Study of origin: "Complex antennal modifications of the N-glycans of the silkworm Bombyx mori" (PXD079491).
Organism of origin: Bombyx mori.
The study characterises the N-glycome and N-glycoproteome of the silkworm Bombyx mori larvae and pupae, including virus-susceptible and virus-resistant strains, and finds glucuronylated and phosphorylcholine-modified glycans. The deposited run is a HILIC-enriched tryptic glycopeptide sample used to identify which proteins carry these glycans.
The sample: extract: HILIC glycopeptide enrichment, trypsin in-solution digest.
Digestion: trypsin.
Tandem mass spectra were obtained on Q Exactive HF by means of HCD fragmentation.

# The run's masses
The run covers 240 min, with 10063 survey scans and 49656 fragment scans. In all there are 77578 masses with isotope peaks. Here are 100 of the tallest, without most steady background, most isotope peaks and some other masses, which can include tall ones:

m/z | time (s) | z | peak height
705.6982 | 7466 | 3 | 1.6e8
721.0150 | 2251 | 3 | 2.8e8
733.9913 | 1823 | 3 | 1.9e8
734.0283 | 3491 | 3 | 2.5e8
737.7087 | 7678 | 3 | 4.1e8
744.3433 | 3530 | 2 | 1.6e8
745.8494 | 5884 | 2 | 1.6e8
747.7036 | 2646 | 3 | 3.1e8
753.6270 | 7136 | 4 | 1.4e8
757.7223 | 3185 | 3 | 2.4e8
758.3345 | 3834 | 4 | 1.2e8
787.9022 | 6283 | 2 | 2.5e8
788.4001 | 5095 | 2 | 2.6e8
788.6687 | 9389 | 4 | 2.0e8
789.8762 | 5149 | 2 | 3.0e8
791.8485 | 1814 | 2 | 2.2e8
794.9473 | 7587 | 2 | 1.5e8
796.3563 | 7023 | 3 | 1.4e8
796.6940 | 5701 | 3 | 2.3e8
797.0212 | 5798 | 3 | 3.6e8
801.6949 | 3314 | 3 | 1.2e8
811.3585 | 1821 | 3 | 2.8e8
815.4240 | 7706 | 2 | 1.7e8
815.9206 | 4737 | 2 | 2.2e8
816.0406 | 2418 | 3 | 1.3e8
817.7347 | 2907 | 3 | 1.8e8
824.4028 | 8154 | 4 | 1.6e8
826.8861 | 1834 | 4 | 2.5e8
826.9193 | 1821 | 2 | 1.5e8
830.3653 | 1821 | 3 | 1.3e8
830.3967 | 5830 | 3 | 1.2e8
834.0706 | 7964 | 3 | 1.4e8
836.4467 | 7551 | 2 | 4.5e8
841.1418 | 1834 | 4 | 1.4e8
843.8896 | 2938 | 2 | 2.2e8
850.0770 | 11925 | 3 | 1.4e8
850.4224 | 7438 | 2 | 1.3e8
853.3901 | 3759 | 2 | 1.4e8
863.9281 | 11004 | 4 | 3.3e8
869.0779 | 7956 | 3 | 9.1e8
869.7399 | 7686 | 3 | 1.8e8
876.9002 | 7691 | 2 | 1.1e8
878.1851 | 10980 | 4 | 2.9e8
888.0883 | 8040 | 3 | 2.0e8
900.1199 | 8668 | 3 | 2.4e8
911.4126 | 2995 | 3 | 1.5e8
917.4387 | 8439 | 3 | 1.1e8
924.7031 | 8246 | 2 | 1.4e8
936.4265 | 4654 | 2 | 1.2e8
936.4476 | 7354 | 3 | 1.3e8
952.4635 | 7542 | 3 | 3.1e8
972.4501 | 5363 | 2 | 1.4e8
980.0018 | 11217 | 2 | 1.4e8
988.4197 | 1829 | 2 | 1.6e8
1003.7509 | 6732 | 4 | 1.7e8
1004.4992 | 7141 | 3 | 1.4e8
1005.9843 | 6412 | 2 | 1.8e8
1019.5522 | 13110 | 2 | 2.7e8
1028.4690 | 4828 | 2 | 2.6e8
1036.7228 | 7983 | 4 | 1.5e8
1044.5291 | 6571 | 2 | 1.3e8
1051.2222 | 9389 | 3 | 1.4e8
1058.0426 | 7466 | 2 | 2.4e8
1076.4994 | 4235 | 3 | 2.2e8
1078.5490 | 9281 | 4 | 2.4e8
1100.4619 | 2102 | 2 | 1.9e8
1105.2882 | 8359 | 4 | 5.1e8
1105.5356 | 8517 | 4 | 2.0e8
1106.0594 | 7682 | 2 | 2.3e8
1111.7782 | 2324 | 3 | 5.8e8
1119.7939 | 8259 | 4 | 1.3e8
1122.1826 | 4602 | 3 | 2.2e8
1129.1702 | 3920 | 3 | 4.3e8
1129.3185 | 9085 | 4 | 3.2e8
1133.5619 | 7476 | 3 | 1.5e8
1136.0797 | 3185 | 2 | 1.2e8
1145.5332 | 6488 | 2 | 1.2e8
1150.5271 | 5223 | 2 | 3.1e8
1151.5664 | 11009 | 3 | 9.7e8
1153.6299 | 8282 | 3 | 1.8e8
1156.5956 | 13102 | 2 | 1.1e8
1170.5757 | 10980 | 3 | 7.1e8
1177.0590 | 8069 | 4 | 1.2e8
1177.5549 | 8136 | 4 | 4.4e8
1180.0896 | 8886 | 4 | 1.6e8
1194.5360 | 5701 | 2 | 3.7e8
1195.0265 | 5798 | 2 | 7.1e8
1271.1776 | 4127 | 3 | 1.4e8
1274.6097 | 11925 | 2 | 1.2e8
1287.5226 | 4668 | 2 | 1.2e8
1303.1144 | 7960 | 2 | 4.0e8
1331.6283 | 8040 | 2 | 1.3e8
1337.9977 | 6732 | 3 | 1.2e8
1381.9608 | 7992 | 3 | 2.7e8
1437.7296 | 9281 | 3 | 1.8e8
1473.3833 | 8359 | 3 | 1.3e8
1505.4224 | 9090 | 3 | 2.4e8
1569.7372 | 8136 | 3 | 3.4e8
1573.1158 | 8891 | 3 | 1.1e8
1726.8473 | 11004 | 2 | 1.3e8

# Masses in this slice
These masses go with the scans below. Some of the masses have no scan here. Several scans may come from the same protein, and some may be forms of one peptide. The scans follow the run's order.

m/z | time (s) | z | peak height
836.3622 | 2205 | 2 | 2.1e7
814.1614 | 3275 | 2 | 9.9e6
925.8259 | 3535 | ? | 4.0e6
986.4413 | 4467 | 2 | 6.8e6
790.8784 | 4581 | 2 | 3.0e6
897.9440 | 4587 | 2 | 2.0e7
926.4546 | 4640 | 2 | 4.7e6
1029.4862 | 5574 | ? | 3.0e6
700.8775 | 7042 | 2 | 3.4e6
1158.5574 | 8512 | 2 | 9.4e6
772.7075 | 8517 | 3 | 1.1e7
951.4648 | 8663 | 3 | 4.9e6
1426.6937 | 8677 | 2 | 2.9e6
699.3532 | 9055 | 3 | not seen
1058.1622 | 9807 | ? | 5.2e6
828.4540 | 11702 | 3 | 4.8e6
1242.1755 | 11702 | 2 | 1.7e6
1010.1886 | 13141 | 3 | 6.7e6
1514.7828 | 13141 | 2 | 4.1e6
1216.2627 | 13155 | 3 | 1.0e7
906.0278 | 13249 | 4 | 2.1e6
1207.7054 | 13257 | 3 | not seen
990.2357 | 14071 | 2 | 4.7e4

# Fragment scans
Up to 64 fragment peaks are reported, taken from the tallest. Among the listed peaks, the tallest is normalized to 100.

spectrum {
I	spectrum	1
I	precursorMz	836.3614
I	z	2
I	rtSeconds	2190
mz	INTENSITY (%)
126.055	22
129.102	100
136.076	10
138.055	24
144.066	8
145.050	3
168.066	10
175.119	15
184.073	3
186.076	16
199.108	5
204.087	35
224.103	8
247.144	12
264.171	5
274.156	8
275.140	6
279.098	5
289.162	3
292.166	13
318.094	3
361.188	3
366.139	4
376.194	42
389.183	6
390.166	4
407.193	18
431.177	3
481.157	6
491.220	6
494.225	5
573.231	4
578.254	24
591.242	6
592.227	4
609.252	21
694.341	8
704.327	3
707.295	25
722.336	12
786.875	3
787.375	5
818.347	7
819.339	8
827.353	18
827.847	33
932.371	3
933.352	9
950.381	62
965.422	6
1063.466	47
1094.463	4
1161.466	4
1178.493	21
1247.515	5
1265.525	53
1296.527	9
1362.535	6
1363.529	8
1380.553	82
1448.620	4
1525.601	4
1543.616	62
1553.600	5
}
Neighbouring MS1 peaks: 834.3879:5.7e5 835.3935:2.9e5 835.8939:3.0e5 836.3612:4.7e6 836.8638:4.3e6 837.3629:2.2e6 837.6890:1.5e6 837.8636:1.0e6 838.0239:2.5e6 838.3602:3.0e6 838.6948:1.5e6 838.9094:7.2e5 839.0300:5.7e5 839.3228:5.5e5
Possible sequences: {"KYDSDINEESDSNR": "confident, 99%"}
Marked peaks:
y1: 175.119
y2: 289.162
y3: 376.194
y4: 491.220
y5: 578.254
y6: 707.295
y8: 950.381
y9: 1063.466
y10: 1178.493
y11: 1265.525
y12: 1380.553
y13: 1543.616
b2: 292.166
b3: 407.193
b4: 494.225
b5: 609.252
b6: 722.336
b8: 965.422
b9: 1094.463
b11: 1296.527
y8-H2O: 932.371
y8-NH3: 933.352
y10-NH3: 1161.466
y11-H2O: 1247.515
y12-H2O: 1362.535
y12-NH3: 1363.529
y13-H2O: 1525.601
b2-H2O: 274.156
b2-NH3: 275.140
b3-H2O: 389.183
b3-NH3: 390.166
b5-NH3: 592.227
b6-H2O: 704.327
a2: 264.171
a6: 694.341
precursor-H2O++: 827.353
precursor-NH3++: 827.847
int YD: 279.098
int DSD: 318.094
int DSDI: 431.177
int YDSD: 481.157
Y immonium: 136.076

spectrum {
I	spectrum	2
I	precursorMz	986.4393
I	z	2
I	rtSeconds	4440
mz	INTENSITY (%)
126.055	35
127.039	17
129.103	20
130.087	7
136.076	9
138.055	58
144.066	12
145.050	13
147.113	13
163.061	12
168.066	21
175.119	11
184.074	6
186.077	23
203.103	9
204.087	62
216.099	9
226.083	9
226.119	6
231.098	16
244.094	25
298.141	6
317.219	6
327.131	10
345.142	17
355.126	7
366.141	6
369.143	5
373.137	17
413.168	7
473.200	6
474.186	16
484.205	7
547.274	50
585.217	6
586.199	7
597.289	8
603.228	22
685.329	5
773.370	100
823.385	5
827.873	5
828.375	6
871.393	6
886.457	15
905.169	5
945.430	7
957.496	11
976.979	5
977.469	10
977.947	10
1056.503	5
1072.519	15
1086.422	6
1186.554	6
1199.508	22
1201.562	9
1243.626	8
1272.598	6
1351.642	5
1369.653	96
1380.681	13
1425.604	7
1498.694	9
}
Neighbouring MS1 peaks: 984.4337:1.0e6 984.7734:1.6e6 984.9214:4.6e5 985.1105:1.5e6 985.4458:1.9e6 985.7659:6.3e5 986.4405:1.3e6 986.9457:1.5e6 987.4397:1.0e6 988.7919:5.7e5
Possible sequences: {"TENEEPAEDALPEPSSEK": "confident, 99%"}
Marked peaks:
y1: 147.113
y5: 547.274
y7: 773.370
y8: 886.457
y9: 957.496
y10: 1072.519
y11: 1201.562
y12: 1272.598
y13: 1369.653
y13++: 685.329
y14: 1498.694
y16++: 871.393
b2: 231.098
b3: 345.142
b4: 474.186
b5: 603.228
b10: 1086.422
b11: 1199.508
b13: 1425.604
y1-H2O: 129.103
y1-NH3: 130.087
y13-H2O: 1351.642
b3-H2O: 327.131
b5-H2O: 585.217
b5-NH3: 586.199
a2: 203.103
int EN-CO: 216.099
int EN-H2O: 226.083
int EN: 244.094
int EPA: 298.141
int ENE-H2O: 355.126
int ENE: 373.137
int PAED: 413.168
int PAEDA: 484.205
int PAEDAL: 597.289

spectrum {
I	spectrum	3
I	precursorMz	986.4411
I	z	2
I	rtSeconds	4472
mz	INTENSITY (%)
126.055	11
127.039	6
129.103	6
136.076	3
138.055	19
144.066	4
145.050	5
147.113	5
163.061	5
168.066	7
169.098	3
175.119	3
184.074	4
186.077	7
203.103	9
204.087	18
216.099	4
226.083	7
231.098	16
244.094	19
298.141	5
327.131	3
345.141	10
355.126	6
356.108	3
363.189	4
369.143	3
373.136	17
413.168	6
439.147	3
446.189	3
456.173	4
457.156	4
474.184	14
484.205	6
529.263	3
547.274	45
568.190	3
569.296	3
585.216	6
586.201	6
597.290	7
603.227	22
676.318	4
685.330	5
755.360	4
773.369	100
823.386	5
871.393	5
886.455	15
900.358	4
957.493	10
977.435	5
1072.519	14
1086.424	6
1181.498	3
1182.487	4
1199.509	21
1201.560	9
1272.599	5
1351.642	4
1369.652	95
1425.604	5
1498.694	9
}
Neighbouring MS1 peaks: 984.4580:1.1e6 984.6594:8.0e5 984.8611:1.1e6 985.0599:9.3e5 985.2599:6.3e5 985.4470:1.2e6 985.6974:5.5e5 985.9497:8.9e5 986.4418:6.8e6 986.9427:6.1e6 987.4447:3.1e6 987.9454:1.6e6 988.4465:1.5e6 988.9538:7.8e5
Same precursor as scan 2. Shared peaks include scan 2's y9, y10, y11, y12, y13, y13++, y14 and y16++.
Possible sequences: {"TENEEPAEDALPEPSSEK": "confident, 99%"}
Marked peaks:
y1: 147.113
y3: 363.189
y5: 547.274
y6: 676.318
y7: 773.369
y8: 886.455
y9: 957.493
y10: 1072.519
y11: 1201.560
y12: 1272.599
y13: 1369.652
y13++: 685.330
y14: 1498.694
y16++: 871.393
b2: 231.098
b3: 345.141
b4: 474.184
b5: 603.227
b8: 900.358
b10: 1086.424
b11: 1199.509
b13: 1425.604
y1-H2O: 129.103
y5-H2O: 529.263
y7-H2O: 755.360
y13-H2O: 1351.642
b3-H2O: 327.131
b4-H2O: 456.173
b4-NH3: 457.156
b5-H2O: 585.216
b5-NH3: 586.201
b11-H2O: 1181.498
b11-NH3: 1182.487
a2: 203.103
a4: 446.189
precursor-H2O++: 977.435
int PA: 169.098
int EN-CO: 216.099
int EN-H2O: 226.083
int EN: 244.094
int EPA: 298.141
int ENE-H2O: 355.126
int ENE: 373.136
int PAED: 413.168
int PAEDA: 484.205
int PAEDAL: 597.290

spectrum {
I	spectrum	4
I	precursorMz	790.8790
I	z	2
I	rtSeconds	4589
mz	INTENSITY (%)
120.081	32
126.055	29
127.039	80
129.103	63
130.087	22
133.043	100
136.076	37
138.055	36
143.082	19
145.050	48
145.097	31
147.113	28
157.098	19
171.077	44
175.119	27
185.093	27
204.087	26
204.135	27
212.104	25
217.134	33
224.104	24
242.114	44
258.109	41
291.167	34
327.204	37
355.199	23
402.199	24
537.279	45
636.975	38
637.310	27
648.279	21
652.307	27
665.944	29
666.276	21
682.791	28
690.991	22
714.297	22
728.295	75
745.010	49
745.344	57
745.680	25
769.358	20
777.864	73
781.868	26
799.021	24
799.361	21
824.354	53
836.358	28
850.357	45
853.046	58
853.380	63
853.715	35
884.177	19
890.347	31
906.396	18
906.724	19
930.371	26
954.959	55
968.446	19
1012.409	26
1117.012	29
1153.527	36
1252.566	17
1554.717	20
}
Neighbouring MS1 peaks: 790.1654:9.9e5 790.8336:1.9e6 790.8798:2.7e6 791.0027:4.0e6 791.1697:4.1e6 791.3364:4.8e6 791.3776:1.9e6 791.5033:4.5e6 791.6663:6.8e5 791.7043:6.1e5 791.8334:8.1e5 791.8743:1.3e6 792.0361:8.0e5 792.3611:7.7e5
Possible sequences: {"ATGVC(cam)HTDAYTLSGK": "likely, 70%"}
Marked peaks:
y1: 147.113
y2: 204.135
y3: 291.167
y11: 1252.566
y1-H2O: 129.103
y1-NH3: 130.087
b3-H2O: 212.104
a2: 145.097
precursor-H2O++: 781.868
C(cam) immonium: 133.043
Y immonium: 136.076

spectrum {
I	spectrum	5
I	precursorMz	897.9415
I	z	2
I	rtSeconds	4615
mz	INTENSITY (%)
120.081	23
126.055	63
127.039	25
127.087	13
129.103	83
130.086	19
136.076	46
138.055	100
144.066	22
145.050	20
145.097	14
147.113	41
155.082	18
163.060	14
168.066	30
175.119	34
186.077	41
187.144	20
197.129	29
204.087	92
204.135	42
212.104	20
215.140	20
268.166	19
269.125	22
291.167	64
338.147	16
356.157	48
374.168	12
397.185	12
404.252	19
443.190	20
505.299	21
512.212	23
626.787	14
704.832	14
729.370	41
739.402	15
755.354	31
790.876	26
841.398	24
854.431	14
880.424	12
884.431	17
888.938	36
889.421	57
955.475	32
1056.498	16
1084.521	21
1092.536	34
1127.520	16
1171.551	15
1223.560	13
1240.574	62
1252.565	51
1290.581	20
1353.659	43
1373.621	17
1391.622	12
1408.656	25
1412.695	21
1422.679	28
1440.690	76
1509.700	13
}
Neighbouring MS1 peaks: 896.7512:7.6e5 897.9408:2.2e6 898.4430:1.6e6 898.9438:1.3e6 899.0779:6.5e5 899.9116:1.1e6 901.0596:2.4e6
Possible sequences: {"ITATGVC(cam)HTDAYTLSGK": "confident, 99%"}
Marked peaks:
y1: 147.113
y2: 204.135
y3: 291.167
y4: 404.252
y5: 505.299
y7: 739.402
y8: 854.431
y9: 955.475
y10: 1092.536
y11: 1252.565
y11++: 626.787
y13: 1408.656
y13++: 704.832
y14: 1509.700
y14++: 755.354
y15++: 790.876
y16++: 841.398
b2: 215.140
b11: 1127.520
b12: 1290.581
b13: 1391.622
y1-H2O: 129.103
y1-NH3: 130.086
b2-H2O: 197.129
b3-H2O: 268.166
b13-H2O: 1373.621
a2: 187.144
precursor-H2O++: 888.938
precursor-NH3++: 889.421
Y immonium: 136.076

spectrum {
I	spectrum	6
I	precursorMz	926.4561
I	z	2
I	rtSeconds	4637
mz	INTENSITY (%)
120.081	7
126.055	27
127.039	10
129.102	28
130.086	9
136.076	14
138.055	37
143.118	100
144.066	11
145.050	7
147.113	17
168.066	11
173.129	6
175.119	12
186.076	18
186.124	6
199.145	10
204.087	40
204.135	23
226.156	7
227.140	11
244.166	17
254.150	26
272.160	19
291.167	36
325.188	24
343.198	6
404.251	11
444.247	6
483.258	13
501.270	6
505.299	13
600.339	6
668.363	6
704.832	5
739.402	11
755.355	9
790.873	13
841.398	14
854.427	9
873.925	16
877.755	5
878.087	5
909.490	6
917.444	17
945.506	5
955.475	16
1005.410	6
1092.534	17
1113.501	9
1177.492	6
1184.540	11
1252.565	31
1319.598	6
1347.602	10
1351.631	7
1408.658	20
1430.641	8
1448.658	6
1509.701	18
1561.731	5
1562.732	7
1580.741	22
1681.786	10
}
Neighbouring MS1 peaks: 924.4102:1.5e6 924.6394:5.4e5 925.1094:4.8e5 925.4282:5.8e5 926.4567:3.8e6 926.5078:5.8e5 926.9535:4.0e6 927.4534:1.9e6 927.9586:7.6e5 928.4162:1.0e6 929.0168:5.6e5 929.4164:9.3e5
Possible sequences: {"(cam)-ITATGVC(cam)HTDAYTLSGK": "possible, 50%"}
Marked peaks:
y1: 147.113
y2: 204.135
y3: 291.167
y4: 404.251
y5: 505.299
y6: 668.363
y7: 739.402
y8: 854.427
y9: 955.475
y10: 1092.534
y11: 1252.565
y12: 1351.631
y13: 1408.658
y13++: 704.832
y14: 1509.701
y14++: 755.355
y15: 1580.741
y15++: 790.873
y16: 1681.786
y16++: 841.398
b2: 272.160
b3: 343.198
b4: 444.247
b5: 501.270
b6: 600.339
b10: 1113.501
b11: 1184.540
b12: 1347.602
b13: 1448.658
b14: 1561.731
y1-H2O: 129.102
y1-NH3: 130.086
y2-H2O: 186.124
y15-H2O: 1562.732
b2-H2O: 254.150
b3-H2O: 325.188
b5-H2O: 483.258
b13-H2O: 1430.641
a1: 143.118
a2: 244.166
precursor-H2O++: 917.444
Y immonium: 136.076

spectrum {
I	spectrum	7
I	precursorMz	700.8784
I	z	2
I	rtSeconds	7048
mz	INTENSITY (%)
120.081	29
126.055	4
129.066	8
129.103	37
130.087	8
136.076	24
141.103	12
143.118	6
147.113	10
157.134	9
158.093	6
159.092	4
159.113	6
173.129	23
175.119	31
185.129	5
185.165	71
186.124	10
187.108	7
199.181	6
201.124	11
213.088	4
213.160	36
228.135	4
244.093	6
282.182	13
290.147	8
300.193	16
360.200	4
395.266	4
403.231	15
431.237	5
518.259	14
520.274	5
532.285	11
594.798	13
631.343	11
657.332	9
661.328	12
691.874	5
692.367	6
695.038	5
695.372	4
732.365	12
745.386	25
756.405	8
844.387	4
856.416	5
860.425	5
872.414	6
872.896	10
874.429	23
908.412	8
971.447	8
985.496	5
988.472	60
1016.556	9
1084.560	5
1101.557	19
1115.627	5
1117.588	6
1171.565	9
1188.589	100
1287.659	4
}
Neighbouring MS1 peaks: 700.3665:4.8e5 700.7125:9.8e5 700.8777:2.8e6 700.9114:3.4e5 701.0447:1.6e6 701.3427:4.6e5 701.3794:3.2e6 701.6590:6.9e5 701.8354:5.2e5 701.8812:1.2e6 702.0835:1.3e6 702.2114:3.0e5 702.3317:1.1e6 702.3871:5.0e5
Possible sequences: {"LVSLNENLDIDR": "confident, 99%"}
Marked peaks:
y1: 175.119
y2: 290.147
y3: 403.231
y4: 518.259
y5: 631.343
y6: 745.386
y7: 874.429
y8: 988.472
y9: 1101.557
y10: 1188.589
y10++: 594.798
y11: 1287.659
b2: 213.160
b3: 300.193
y1-NH3: 158.093
y7-H2O: 856.416
y8-NH3: 971.447
y10-NH3: 1171.565
b3-H2O: 282.182
b4-H2O: 395.266
a2: 185.165
precursor-H2O++: 691.874
precursor-NH3++: 692.367
int VS-CO: 159.113
int SL-CO: 173.129
int VS: 187.108
int SL: 201.124
int LN: 228.135
int NE: 244.093

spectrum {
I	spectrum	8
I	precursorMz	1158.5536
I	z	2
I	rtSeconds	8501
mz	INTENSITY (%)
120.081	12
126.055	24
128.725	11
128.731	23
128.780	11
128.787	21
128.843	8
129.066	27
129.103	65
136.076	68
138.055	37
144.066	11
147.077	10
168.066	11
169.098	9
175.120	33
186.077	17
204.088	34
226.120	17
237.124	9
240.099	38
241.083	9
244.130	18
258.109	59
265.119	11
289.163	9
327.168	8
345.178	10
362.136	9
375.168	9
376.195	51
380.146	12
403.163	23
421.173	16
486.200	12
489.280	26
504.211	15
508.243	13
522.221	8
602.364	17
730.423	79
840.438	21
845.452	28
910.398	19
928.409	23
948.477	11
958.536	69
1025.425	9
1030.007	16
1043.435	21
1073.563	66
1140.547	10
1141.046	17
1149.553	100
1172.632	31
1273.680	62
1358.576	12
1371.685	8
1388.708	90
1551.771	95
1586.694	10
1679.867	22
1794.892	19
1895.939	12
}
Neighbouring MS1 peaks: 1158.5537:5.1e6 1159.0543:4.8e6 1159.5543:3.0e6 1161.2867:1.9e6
Possible sequences: {"EQYTDKYDTVDLDQLISNR": "confident, 99%"}
Marked peaks:
y1: 175.120
y2: 289.163
y3: 376.195
y4: 489.280
y5: 602.364
y6: 730.423
y7: 845.452
y8: 958.536
y9: 1073.563
y10: 1172.632
y11: 1273.680
y12: 1388.708
y13: 1551.771
y14: 1679.867
y14++: 840.438
y15: 1794.892
y16: 1895.939
y16++: 948.477
y17++: 1030.007
b2: 258.109
b3: 421.173
b4: 522.221
b7: 928.409
b8: 1043.435
b11: 1358.576
b13: 1586.694
y12-NH3: 1371.685
b2-H2O: 240.099
b2-NH3: 241.083
b3-H2O: 403.163
b4-H2O: 504.211
b7-H2O: 910.398
b8-H2O: 1025.425
precursor-H2O++: 1149.553
int YT-CO: 237.124
int DK: 244.130
int YT: 265.119
int TDK-H2O: 327.168
int TDK: 345.178
int YTD-H2O: 362.136
int YTD: 380.146
int YTDK: 508.243
Y immonium: 136.076

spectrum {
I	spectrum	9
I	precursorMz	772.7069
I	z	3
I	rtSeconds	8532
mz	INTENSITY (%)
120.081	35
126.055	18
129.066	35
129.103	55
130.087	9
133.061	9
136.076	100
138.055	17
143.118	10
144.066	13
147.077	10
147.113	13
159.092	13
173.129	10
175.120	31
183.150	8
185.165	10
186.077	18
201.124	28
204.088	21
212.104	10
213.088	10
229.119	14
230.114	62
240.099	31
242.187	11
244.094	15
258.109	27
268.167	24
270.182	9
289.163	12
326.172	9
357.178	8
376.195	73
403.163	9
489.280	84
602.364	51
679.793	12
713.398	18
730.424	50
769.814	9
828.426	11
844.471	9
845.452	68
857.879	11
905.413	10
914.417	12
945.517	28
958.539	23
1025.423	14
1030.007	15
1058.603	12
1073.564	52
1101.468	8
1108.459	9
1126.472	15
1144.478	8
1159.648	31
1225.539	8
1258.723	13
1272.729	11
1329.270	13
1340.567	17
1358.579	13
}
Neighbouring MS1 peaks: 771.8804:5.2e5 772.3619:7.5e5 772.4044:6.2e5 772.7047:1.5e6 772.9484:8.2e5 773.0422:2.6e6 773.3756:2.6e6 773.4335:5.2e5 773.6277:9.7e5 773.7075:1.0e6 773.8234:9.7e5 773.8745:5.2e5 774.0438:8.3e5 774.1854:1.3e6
The same neutral mass as scan 8, in a different charge state. Shared peaks include scan 8's y3, y4, y5, y6, y7, y8, y9 and y17++.
Possible sequences: {"EQYTDKYDTVDLDQLISNR": "confident, 99%"}
Marked peaks:
y1: 175.120
y2: 289.163
y3: 376.195
y4: 489.280
y5: 602.364
y6: 730.424
y7: 845.452
y8: 958.539
y9: 1073.564
y17++: 1030.007
b2: 258.109
b9: 1144.478
b11: 1358.579
b11++: 679.793
b14++: 857.879
b15++: 914.417
y6-NH3: 713.398
y7-NH3: 828.426
b2-H2O: 240.099
b3-H2O: 403.163
b8-H2O: 1025.423
b9-H2O: 1126.472
b10-H2O: 1225.539
b11-H2O: 1340.567
b15-H2O++: 905.413
a2: 230.114
int TV-CO: 173.129
int TV: 201.124
int DL: 229.119
int DQ: 244.094
int LDQ: 357.178
Y immonium: 136.076

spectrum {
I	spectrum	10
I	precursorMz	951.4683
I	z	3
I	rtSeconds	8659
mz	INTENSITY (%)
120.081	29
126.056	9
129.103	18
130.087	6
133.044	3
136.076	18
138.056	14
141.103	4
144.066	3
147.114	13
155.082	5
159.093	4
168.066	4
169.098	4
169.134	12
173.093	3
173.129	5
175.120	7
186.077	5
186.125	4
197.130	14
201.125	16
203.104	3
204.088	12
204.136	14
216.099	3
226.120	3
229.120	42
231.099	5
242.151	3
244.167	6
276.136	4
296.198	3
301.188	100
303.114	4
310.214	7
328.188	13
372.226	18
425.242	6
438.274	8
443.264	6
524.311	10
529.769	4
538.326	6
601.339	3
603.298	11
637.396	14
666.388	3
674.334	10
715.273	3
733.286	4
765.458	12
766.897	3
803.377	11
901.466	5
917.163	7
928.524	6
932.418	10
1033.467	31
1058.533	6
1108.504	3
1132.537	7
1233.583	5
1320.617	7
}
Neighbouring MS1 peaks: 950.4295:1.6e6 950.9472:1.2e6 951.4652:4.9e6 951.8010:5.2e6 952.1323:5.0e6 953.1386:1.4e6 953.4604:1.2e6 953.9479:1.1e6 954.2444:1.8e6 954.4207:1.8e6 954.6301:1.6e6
Possible sequences: {"VEVPVIQYNTNQFSTVTEEAC(cam)AAPGK": "confident, 99%"}
Marked peaks:
y1: 147.114
y2: 204.136
y3: 301.188
y4: 372.226
y5: 443.264
y6: 603.298
y7: 674.334
y8: 803.377
y9: 932.418
y10: 1033.467
y11: 1132.537
y12: 1233.583
y13: 1320.617
y20++: 1108.504
b2: 229.120
b3: 328.188
b4: 425.242
b5: 524.311
b6: 637.396
b7: 765.458
b8: 928.524
y1-H2O: 129.103
y1-NH3: 130.087
y2-H2O: 186.125
a2: 201.125
int AP-CO: 141.103
int PG: 155.082
int AP: 169.098
int VP-CO: 169.134
int VP: 197.130
int TE-CO: 203.104
int NT: 216.099
int APG: 226.120
int TE: 231.099
int IQ: 242.151
int QF: 276.136
int VPV: 296.198
int AC(cam)A: 303.114
int PVI: 310.214
int PVIQ: 438.274
int PVIQY: 601.339
F immonium: 120.081
C(cam) immonium: 133.044
Y immonium: 136.076

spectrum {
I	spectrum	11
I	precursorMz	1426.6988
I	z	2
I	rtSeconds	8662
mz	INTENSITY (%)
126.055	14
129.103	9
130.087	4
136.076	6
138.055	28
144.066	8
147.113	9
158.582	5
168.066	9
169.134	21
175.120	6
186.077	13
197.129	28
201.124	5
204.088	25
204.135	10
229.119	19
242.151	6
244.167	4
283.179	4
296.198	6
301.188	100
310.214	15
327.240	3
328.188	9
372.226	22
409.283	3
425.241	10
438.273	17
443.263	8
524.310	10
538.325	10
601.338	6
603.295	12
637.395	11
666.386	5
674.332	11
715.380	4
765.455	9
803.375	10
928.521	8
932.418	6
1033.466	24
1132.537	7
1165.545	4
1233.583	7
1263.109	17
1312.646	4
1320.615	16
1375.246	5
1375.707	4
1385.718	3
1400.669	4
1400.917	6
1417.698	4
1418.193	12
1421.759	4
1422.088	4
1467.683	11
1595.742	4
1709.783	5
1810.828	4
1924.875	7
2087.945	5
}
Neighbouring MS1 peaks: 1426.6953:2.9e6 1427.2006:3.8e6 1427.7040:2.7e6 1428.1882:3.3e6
Same neutral mass as scan 10, at another charge and at about the same time. Recurring here: that scan's y6, y7, y8, y9, y10, y11, y12 and y13.
Possible sequences: {"VEVPVIQYNTNQFSTVTEEAC(cam)AAPGK": "confident, 99%"}
Marked peaks:
y1: 147.113
y2: 204.135
y3: 301.188
y4: 372.226
y5: 443.263
y6: 603.295
y7: 674.332
y8: 803.375
y9: 932.418
y10: 1033.466
y11: 1132.537
y12: 1233.583
y13: 1320.615
y14: 1467.683
y15: 1595.742
y16: 1709.783
y17: 1810.828
y18: 1924.875
y19: 2087.945
y23++: 1263.109
y24++: 1312.646
b2: 229.119
b3: 328.188
b4: 425.241
b5: 524.310
b6: 637.395
b7: 765.455
b8: 928.521
b12: 1385.718
y1-H2O: 129.103
y1-NH3: 130.087
y3-H2O: 283.179
a2: 201.124
precursor-H2O++: 1417.698
precursor-NH3++: 1418.193
int VP-CO: 169.134
int VP: 197.129
int IQ: 242.151
int VPV: 296.198
int PVI: 310.214
int VPVI: 409.283
int PVIQ: 438.273
int PVIQY: 601.338
int PVIQYN: 715.380
Y immonium: 136.076

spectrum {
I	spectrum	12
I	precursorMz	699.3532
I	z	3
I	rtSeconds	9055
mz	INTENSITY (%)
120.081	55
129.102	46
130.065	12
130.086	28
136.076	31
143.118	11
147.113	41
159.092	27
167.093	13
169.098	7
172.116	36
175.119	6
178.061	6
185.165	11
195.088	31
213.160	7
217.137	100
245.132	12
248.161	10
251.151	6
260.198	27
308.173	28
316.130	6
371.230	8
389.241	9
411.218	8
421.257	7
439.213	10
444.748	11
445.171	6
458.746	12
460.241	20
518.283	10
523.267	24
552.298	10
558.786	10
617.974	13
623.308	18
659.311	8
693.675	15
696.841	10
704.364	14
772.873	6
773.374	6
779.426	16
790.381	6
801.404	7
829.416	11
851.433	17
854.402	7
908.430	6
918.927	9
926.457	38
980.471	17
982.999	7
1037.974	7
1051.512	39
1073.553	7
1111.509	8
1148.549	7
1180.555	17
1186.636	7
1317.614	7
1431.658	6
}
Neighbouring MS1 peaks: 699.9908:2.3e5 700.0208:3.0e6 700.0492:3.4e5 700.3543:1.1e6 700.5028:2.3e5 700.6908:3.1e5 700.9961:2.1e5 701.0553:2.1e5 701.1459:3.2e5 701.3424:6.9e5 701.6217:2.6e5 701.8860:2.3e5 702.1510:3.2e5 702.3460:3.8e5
Possible sequences: {"MIGHLINHEAEFWEELK": "confident, 99%"}
Marked peaks:
y1: 147.113
y2: 260.198
y3: 389.241
y4: 518.283
y5: 704.364
y6: 851.433
y7: 980.471
y8: 1051.512
y9: 1180.555
y10: 1317.614
y10++: 659.311
y11: 1431.658
y12++: 772.873
y13++: 829.416
y15++: 926.457
y15+++: 617.974
y16++: 982.999
b2: 245.132
b4: 439.213
b5: 552.298
b7: 779.426
b8++: 458.746
b9++: 523.267
b10++: 558.786
b11++: 623.308
b12++: 696.841
b14++: 854.402
b15++: 918.927
y1-H2O: 129.102
y1-NH3: 130.086
y3-H2O: 371.230
a2: 217.137
a4: 411.218
precursor-NH3+++: 693.675
int GH-CO: 167.093
int GH: 195.088
int HL: 251.151
int IGH: 308.173
int WE: 316.130
int IGHL: 421.257
int WEE: 445.171
F immonium: 120.081
W immonium: 159.092
y12++ iso1: 773.374

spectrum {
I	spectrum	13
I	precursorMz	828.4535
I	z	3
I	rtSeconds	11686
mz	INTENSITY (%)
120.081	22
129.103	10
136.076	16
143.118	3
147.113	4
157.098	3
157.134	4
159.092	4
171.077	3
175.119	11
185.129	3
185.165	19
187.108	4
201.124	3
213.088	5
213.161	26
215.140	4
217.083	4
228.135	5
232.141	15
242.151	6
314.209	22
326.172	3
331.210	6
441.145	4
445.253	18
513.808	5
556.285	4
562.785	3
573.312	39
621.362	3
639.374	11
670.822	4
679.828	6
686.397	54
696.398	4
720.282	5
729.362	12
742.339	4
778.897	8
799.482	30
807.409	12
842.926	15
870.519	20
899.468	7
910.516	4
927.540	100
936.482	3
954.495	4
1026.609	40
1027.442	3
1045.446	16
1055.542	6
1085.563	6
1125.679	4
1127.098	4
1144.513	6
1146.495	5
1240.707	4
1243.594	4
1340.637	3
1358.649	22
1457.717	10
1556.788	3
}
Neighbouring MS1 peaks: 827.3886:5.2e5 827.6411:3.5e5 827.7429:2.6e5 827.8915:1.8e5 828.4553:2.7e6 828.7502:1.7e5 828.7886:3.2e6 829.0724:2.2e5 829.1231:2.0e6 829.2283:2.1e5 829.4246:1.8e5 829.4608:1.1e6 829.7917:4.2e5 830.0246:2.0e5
Possible sequences: {"VLTPDLGGSNTSTDVVGAILQNVGR": "confident, 99%"}
Marked peaks:
y1: 175.119
y2: 232.141
y3: 331.210
y4: 445.253
y5: 573.312
y6: 686.397
y7: 799.482
y8: 870.519
y9: 927.540
y10: 1026.609
y10++: 513.808
y11: 1125.679
y12: 1240.707
y22++: 1085.563
b2: 213.161
b3: 314.209
b6: 639.374
b7: 696.398
b10: 954.495
b11: 1055.542
b14: 1358.649
b15: 1457.717
b16: 1556.788
y5-NH3: 556.285
y9-NH3: 910.516
b6-H2O: 621.362
b10-H2O: 936.482
b14-H2O: 1340.637
a2: 185.165
int VG-CO: 129.103
int VG: 157.098
int AI-CO: 157.134
int AI: 185.129
int PD: 213.088
int LT: 215.140
int TD: 217.083
int LGG: 228.135
int LQ: 242.151
int PDL: 326.172

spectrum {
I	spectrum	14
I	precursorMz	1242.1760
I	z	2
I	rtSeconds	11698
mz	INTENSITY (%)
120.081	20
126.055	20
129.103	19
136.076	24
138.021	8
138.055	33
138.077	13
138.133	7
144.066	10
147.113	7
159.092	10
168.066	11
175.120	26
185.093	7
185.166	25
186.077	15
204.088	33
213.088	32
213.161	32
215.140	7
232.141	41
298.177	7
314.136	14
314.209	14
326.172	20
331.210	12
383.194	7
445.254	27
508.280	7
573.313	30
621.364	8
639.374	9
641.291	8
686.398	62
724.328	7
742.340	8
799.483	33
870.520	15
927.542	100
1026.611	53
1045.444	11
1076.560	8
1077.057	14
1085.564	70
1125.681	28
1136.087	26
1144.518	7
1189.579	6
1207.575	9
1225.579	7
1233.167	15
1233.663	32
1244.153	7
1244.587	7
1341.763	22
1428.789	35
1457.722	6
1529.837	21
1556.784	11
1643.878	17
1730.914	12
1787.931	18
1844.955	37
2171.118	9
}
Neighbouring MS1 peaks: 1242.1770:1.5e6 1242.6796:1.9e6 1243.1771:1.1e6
The same neutral mass as scan 13, in a different charge state and at about the same time. The peaks in common include that scan's y5, y6, y7, y8, y9, y10, y11 and y22++.
Possible sequences: {"VLTPDLGGSNTSTDVVGAILQNVGR": "confident, 99%"}
Marked peaks:
y1: 175.120
y2: 232.141
y3: 331.210
y4: 445.254
y5: 573.313
y6: 686.398
y7: 799.483
y8: 870.520
y9: 927.542
y10: 1026.611
y11: 1125.681
y13: 1341.763
y14: 1428.789
y15: 1529.837
y16: 1643.878
y17: 1730.914
y18: 1787.931
y19: 1844.955
y22++: 1085.564
y23++: 1136.087
b2: 213.161
b3: 314.209
b6: 639.374
b15: 1457.722
b16: 1556.784
y22-H2O++: 1076.560
y22-NH3++: 1077.057
b5-H2O: 508.280
b6-H2O: 621.364
a2: 185.166
precursor-H2O++: 1233.167
precursor-NH3++: 1233.663
int PD-CO: 185.093
int PD: 213.088
int LT: 215.140
int TPD: 314.136
int PDL: 326.172
int PDLG: 383.194

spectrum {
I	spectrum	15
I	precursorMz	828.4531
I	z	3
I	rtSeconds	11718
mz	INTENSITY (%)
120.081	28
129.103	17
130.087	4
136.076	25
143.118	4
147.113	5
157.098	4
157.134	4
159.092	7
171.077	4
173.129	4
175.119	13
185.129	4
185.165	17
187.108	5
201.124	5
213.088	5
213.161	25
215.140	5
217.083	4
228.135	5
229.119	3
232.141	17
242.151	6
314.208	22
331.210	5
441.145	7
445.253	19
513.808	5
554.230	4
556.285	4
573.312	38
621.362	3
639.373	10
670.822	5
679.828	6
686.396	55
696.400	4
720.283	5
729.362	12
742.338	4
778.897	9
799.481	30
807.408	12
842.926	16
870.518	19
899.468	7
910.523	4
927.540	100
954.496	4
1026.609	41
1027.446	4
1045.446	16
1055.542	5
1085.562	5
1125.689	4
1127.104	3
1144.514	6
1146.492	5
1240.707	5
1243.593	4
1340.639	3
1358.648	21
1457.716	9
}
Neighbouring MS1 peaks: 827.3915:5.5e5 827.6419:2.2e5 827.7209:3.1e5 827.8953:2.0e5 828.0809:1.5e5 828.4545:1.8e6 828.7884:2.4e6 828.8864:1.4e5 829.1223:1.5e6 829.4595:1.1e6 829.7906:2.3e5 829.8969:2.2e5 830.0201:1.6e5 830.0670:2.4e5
The same neutral mass as scan 14, at another charge and at about the same time. The peaks in common include that scan's y4, y5, y6, y7, y8, y9, y10 and y22++.
Possible sequences: {"VLTPDLGGSNTSTDVVGAILQNVGR": "confident, 99%"}
Marked peaks:
y1: 175.119
y2: 232.141
y3: 331.210
y4: 445.253
y5: 573.312
y6: 686.396
y7: 799.481
y8: 870.518
y9: 927.540
y10: 1026.609
y10++: 513.808
y12: 1240.707
y22++: 1085.562
b2: 213.161
b3: 314.208
b6: 639.373
b7: 696.400
b10: 954.496
b11: 1055.542
b14: 1358.648
b15: 1457.716
y5-NH3: 556.285
b6-H2O: 621.362
b14-H2O: 1340.639
a2: 185.165
int VG-CO: 129.103
int VG: 157.098
int AI-CO: 157.134
int AI: 185.129
int DL-CO: 201.124
int PD: 213.088
int LT: 215.140
int TD: 217.083
int LGG: 228.135
int DL: 229.119
int LQ: 242.151

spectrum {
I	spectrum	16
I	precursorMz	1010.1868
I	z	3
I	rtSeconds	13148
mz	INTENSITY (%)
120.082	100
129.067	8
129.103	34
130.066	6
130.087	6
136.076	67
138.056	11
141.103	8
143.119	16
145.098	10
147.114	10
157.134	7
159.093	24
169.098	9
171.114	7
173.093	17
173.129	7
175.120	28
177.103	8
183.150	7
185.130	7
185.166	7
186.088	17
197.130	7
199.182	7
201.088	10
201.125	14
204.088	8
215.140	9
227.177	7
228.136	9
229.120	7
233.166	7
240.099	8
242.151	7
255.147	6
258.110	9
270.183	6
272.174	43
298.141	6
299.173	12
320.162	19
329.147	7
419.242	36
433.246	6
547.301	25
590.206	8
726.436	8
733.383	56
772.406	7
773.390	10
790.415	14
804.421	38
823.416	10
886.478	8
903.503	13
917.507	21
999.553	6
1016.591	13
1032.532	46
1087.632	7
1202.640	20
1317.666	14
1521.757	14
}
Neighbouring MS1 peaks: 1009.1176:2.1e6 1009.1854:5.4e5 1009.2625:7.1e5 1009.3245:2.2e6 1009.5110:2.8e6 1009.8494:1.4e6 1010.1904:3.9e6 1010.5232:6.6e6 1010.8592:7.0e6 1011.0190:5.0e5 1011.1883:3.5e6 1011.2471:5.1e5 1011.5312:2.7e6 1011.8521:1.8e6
Possible sequences: {"TAFINSGVLLAEQYGFDGIDLAWQFPR": "confident, 99%"}
Marked peaks:
y1: 175.120
y2: 272.174
y3: 419.242
y4: 547.301
y5: 733.383
y6: 804.421
y7: 917.507
y8: 1032.532
y10: 1202.640
y11: 1317.666
y13: 1521.757
b2: 173.093
b3: 320.162
b4: 433.246
b8: 790.415
b9: 903.503
b10: 1016.591
y2-NH3: 255.147
b8-H2O: 772.406
b8-NH3: 773.390
b9-NH3: 886.478
b10-NH3: 999.553
a2: 145.098
int GI-CO: 143.119
int LA-CO: 157.134
int GI: 171.114
int LA: 185.130
int LL-CO: 199.182
int AE: 201.088
int ID-CO: 201.125
int LL: 227.177
int IN: 228.136
int ID: 229.120
int EQ-H2O: 240.099
int EQ: 258.110
int GVL: 270.183
int AEQ: 329.147
F immonium: 120.082
Y immonium: 136.076
W immonium: 159.093

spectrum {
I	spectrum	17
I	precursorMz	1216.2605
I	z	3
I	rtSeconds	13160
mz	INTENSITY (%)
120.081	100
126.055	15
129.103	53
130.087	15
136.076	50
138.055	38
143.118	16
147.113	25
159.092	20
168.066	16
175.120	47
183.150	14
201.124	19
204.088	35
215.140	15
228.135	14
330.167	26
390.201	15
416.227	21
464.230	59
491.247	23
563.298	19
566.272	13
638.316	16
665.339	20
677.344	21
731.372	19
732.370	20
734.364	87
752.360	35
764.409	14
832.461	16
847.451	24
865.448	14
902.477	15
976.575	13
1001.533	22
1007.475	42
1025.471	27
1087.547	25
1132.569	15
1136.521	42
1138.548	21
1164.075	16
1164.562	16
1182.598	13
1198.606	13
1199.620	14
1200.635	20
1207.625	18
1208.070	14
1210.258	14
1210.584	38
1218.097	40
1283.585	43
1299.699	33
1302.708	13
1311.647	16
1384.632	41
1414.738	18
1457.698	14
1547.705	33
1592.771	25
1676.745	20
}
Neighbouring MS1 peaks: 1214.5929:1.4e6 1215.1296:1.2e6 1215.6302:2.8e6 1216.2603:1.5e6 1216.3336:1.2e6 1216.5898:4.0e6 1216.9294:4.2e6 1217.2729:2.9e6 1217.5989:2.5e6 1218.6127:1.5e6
Possible sequences: {"DYDKPIQQVLVDLTDGGLEYTFEC(cam)IGNVGTMR": "confident, 99%"}
Marked peaks:
y1: 175.120
y4: 464.230
y5: 563.298
y6: 677.344
y7: 734.364
y8: 847.451
y9: 1007.475
y10: 1136.521
y11: 1283.585
y12: 1384.632
y13: 1547.705
y14: 1676.745
b9: 1087.547
b10: 1200.635
b11: 1299.699
b12: 1414.738
b13++: 764.409
b21++: 1182.598
y6-H2O++: 330.167
b23-H2O++: 1311.647
precursor-H2O+++: 1210.258
precursor-NH3+++: 1210.584
int LT: 215.140
int QV: 228.135
F immonium: 120.081
Y immonium: 136.076

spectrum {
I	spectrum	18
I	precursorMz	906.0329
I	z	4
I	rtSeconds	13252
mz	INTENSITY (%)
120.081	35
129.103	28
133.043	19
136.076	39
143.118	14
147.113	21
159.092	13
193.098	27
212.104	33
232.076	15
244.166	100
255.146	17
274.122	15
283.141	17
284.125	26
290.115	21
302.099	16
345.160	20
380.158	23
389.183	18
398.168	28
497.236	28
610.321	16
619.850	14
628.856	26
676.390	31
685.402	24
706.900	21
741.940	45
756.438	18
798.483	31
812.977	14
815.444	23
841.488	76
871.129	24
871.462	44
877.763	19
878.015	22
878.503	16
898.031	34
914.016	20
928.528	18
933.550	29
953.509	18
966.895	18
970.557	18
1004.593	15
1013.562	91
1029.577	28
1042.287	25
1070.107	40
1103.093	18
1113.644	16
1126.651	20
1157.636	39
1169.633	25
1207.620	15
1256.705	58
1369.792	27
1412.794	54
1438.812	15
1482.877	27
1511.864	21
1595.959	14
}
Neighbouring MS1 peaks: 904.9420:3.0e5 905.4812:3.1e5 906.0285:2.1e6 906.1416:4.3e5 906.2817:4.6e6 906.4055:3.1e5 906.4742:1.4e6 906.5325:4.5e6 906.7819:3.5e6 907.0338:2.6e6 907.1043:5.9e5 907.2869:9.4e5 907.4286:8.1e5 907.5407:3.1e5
Possible sequences: {"GGPADVILYRLTLLLC(cam)ALGLVGVVQTIYSHAIPK": "confident, 99%"}
Marked peaks:
y1: 147.113
y2: 244.166
y7: 815.444
y8: 928.528
y9: 1029.577
y10: 1157.636
y13: 1412.794
y13++: 706.900
y14: 1511.864
y14++: 756.438
y15++: 812.977
y16++: 841.488
y17++: 898.031
y18++: 933.550
y19++: 1013.562
y20++: 1070.107
y21++: 1126.651
y26+++: 966.895
y27+++: 1004.593
y28+++: 1042.287
y30+++: 1113.644
b3: 212.104
b4: 283.141
b5: 398.168
b6: 497.236
b7: 610.321
b12: 1256.705
b12++: 628.856
b13: 1369.792
b13++: 685.402
b14: 1482.877
b14++: 741.940
b15: 1595.959
b15++: 798.483
b16++: 878.503
b17++: 914.016
b18++: 970.557
y1-H2O: 129.103
b5-H2O: 380.158
b12-H2O++: 619.850
b13-H2O++: 676.390
a4: 255.146
int C(cam)A: 232.076
int LC(cam): 274.122
int PAD: 284.125
int LC(cam)A: 345.160
C(cam) immonium: 133.043
Y immonium: 136.076

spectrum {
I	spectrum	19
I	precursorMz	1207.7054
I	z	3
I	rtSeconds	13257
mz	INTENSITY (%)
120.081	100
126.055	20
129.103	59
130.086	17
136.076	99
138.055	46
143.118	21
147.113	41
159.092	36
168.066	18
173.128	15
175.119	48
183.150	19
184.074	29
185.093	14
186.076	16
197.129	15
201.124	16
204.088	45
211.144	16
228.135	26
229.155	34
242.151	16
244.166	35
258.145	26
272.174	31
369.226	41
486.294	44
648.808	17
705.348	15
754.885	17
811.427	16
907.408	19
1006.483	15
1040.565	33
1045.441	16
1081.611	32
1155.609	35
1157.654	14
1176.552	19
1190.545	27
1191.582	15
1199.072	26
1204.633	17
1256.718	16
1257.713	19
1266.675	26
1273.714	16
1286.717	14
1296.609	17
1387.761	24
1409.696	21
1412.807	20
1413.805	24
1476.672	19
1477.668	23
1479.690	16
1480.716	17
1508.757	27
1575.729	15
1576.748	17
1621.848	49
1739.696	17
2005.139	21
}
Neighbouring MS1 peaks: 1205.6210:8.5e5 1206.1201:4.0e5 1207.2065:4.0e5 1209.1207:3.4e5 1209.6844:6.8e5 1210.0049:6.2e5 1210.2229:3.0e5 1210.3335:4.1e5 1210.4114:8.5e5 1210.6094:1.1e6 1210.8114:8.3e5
Same neutral mass as scan 18, in a different charge state and at about the same time. Shared peaks include scan 18's b12, y1, y2, y10 and y13.
Possible sequences: {"GGPADVILYRLTLLLC(cam)ALGLVGVVQTIYSHAIPK": "possible, 60%"}
Marked peaks:
y1: 147.113
y2: 244.166
y10: 1157.654
y13: 1412.807
b12: 1256.718
y1-H2O: 129.103
y1-NH3: 130.086
Y immonium: 136.076
b12 iso1: 1257.713
y13 iso1: 1413.805

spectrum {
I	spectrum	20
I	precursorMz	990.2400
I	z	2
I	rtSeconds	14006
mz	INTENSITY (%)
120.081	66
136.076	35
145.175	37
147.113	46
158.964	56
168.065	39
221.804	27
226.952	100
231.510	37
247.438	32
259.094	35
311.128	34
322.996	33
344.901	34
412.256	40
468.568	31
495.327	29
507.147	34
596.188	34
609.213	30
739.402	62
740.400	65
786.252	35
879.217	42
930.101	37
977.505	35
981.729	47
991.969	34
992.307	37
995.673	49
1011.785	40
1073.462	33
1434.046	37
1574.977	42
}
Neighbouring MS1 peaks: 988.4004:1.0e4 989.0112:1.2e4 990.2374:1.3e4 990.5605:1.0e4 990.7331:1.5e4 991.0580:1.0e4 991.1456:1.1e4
Possible sequences: unidentified

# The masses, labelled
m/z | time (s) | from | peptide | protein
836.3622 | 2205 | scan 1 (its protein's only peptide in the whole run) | KYDSDINEESDSNR | Kinesin light chain (A0A8R2R4F0) (rests on one peptide)
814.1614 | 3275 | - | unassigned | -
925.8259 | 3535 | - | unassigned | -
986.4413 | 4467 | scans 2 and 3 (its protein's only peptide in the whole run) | TENEEPAEDALPEPSSEK | Nucleolar protein 58 (A0A8R2AP36) (rests on one peptide)
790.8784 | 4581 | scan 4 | ATGVC(cam)HTDAYTLSGK (uncertain) | S-(hydroxymethyl)glutathione dehydrogenase (A0A8R2QUW6), if the peptide is right
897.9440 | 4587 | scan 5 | ITATGVC(cam)HTDAYTLSGK | S-(hydroxymethyl)glutathione dehydrogenase (A0A8R2QUW6)
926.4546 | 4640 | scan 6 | (cam)-ITATGVC(cam)HTDAYTLSGK (only a guess) | S-(hydroxymethyl)glutathione dehydrogenase (A0A8R2QUW6), if the peptide is right
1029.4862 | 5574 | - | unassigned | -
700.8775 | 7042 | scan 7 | LVSLNENLDIDR | EN03
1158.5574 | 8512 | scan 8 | EQYTDKYDTVDLDQLISNR | Chemosensory protein 5 (Q3LBA3)
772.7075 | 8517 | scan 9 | EQYTDKYDTVDLDQLISNR | Chemosensory protein 5 (Q3LBA3)
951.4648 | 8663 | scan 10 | VEVPVIQYNTNQFSTVTEEAC(cam)AAPGK | Uncharacterized protein (A0A8R1WJX9)
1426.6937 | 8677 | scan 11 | VEVPVIQYNTNQFSTVTEEAC(cam)AAPGK | Uncharacterized protein (A0A8R1WJX9)
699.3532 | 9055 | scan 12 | MIGHLINHEAEFWEELK | Chemosensory protein 5 (Q3LBA3)
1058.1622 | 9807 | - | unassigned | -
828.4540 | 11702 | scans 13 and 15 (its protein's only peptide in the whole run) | VLTPDLGGSNTSTDVVGAILQNVGR | Isocitrate dehydrogenase (D2Y061) (rests on one peptide)
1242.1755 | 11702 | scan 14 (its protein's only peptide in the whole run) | VLTPDLGGSNTSTDVVGAILQNVGR | Isocitrate dehydrogenase (D2Y061) (rests on one peptide)
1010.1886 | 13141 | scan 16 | TAFINSGVLLAEQYGFDGIDLAWQFPR | EN03
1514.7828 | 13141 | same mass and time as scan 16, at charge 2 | TAFINSGVLLAEQYGFDGIDLAWQFPR | EN03
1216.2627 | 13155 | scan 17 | DYDKPIQQVLVDLTDGGLEYTFEC(cam)IGNVGTMR | S-(hydroxymethyl)glutathione dehydrogenase (A0A8R2QUW6)
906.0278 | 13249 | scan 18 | GGPADVILYRLTLLLC(cam)ALGLVGVVQTIYSHAIPK | Uncharacterized protein (A0A8R1WJX9)
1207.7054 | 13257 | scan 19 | GGPADVILYRLTLLLC(cam)ALGLVGVVQTIYSHAIPK (uncertain) | Uncharacterized protein (A0A8R1WJX9), if the peptide is right
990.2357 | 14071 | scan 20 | unassigned | -

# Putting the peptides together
- Scans 5 and 17: 2 peptides of S-(hydroxymethyl)glutathione dehydrogenase (733095, A0A8R2QUW6). These scans cover residues 52-68 and 258-289 of its 387 residues. Scans 4 and 6 may belong here too.
- Scans 7 and 16: 2 peptides of Chitinase-like protein EN03 (EN03, Q9GV28). These scans cover residues 71-82 and 129-155 of its 433 residues.
- Scans 8, 9 and 12: 2 peptides of Chemosensory protein 5 (692615, Q3LBA3). These scans cover residues 20-38 and 87-103 of its 125 residues.
- Scans 10, 11 and 18: 2 peptides of Uncharacterized protein (101744608, A0A8R1WJX9). These scans cover residues 33-58 and 95-128 of its 130 residues. Scan 19 may belong here too.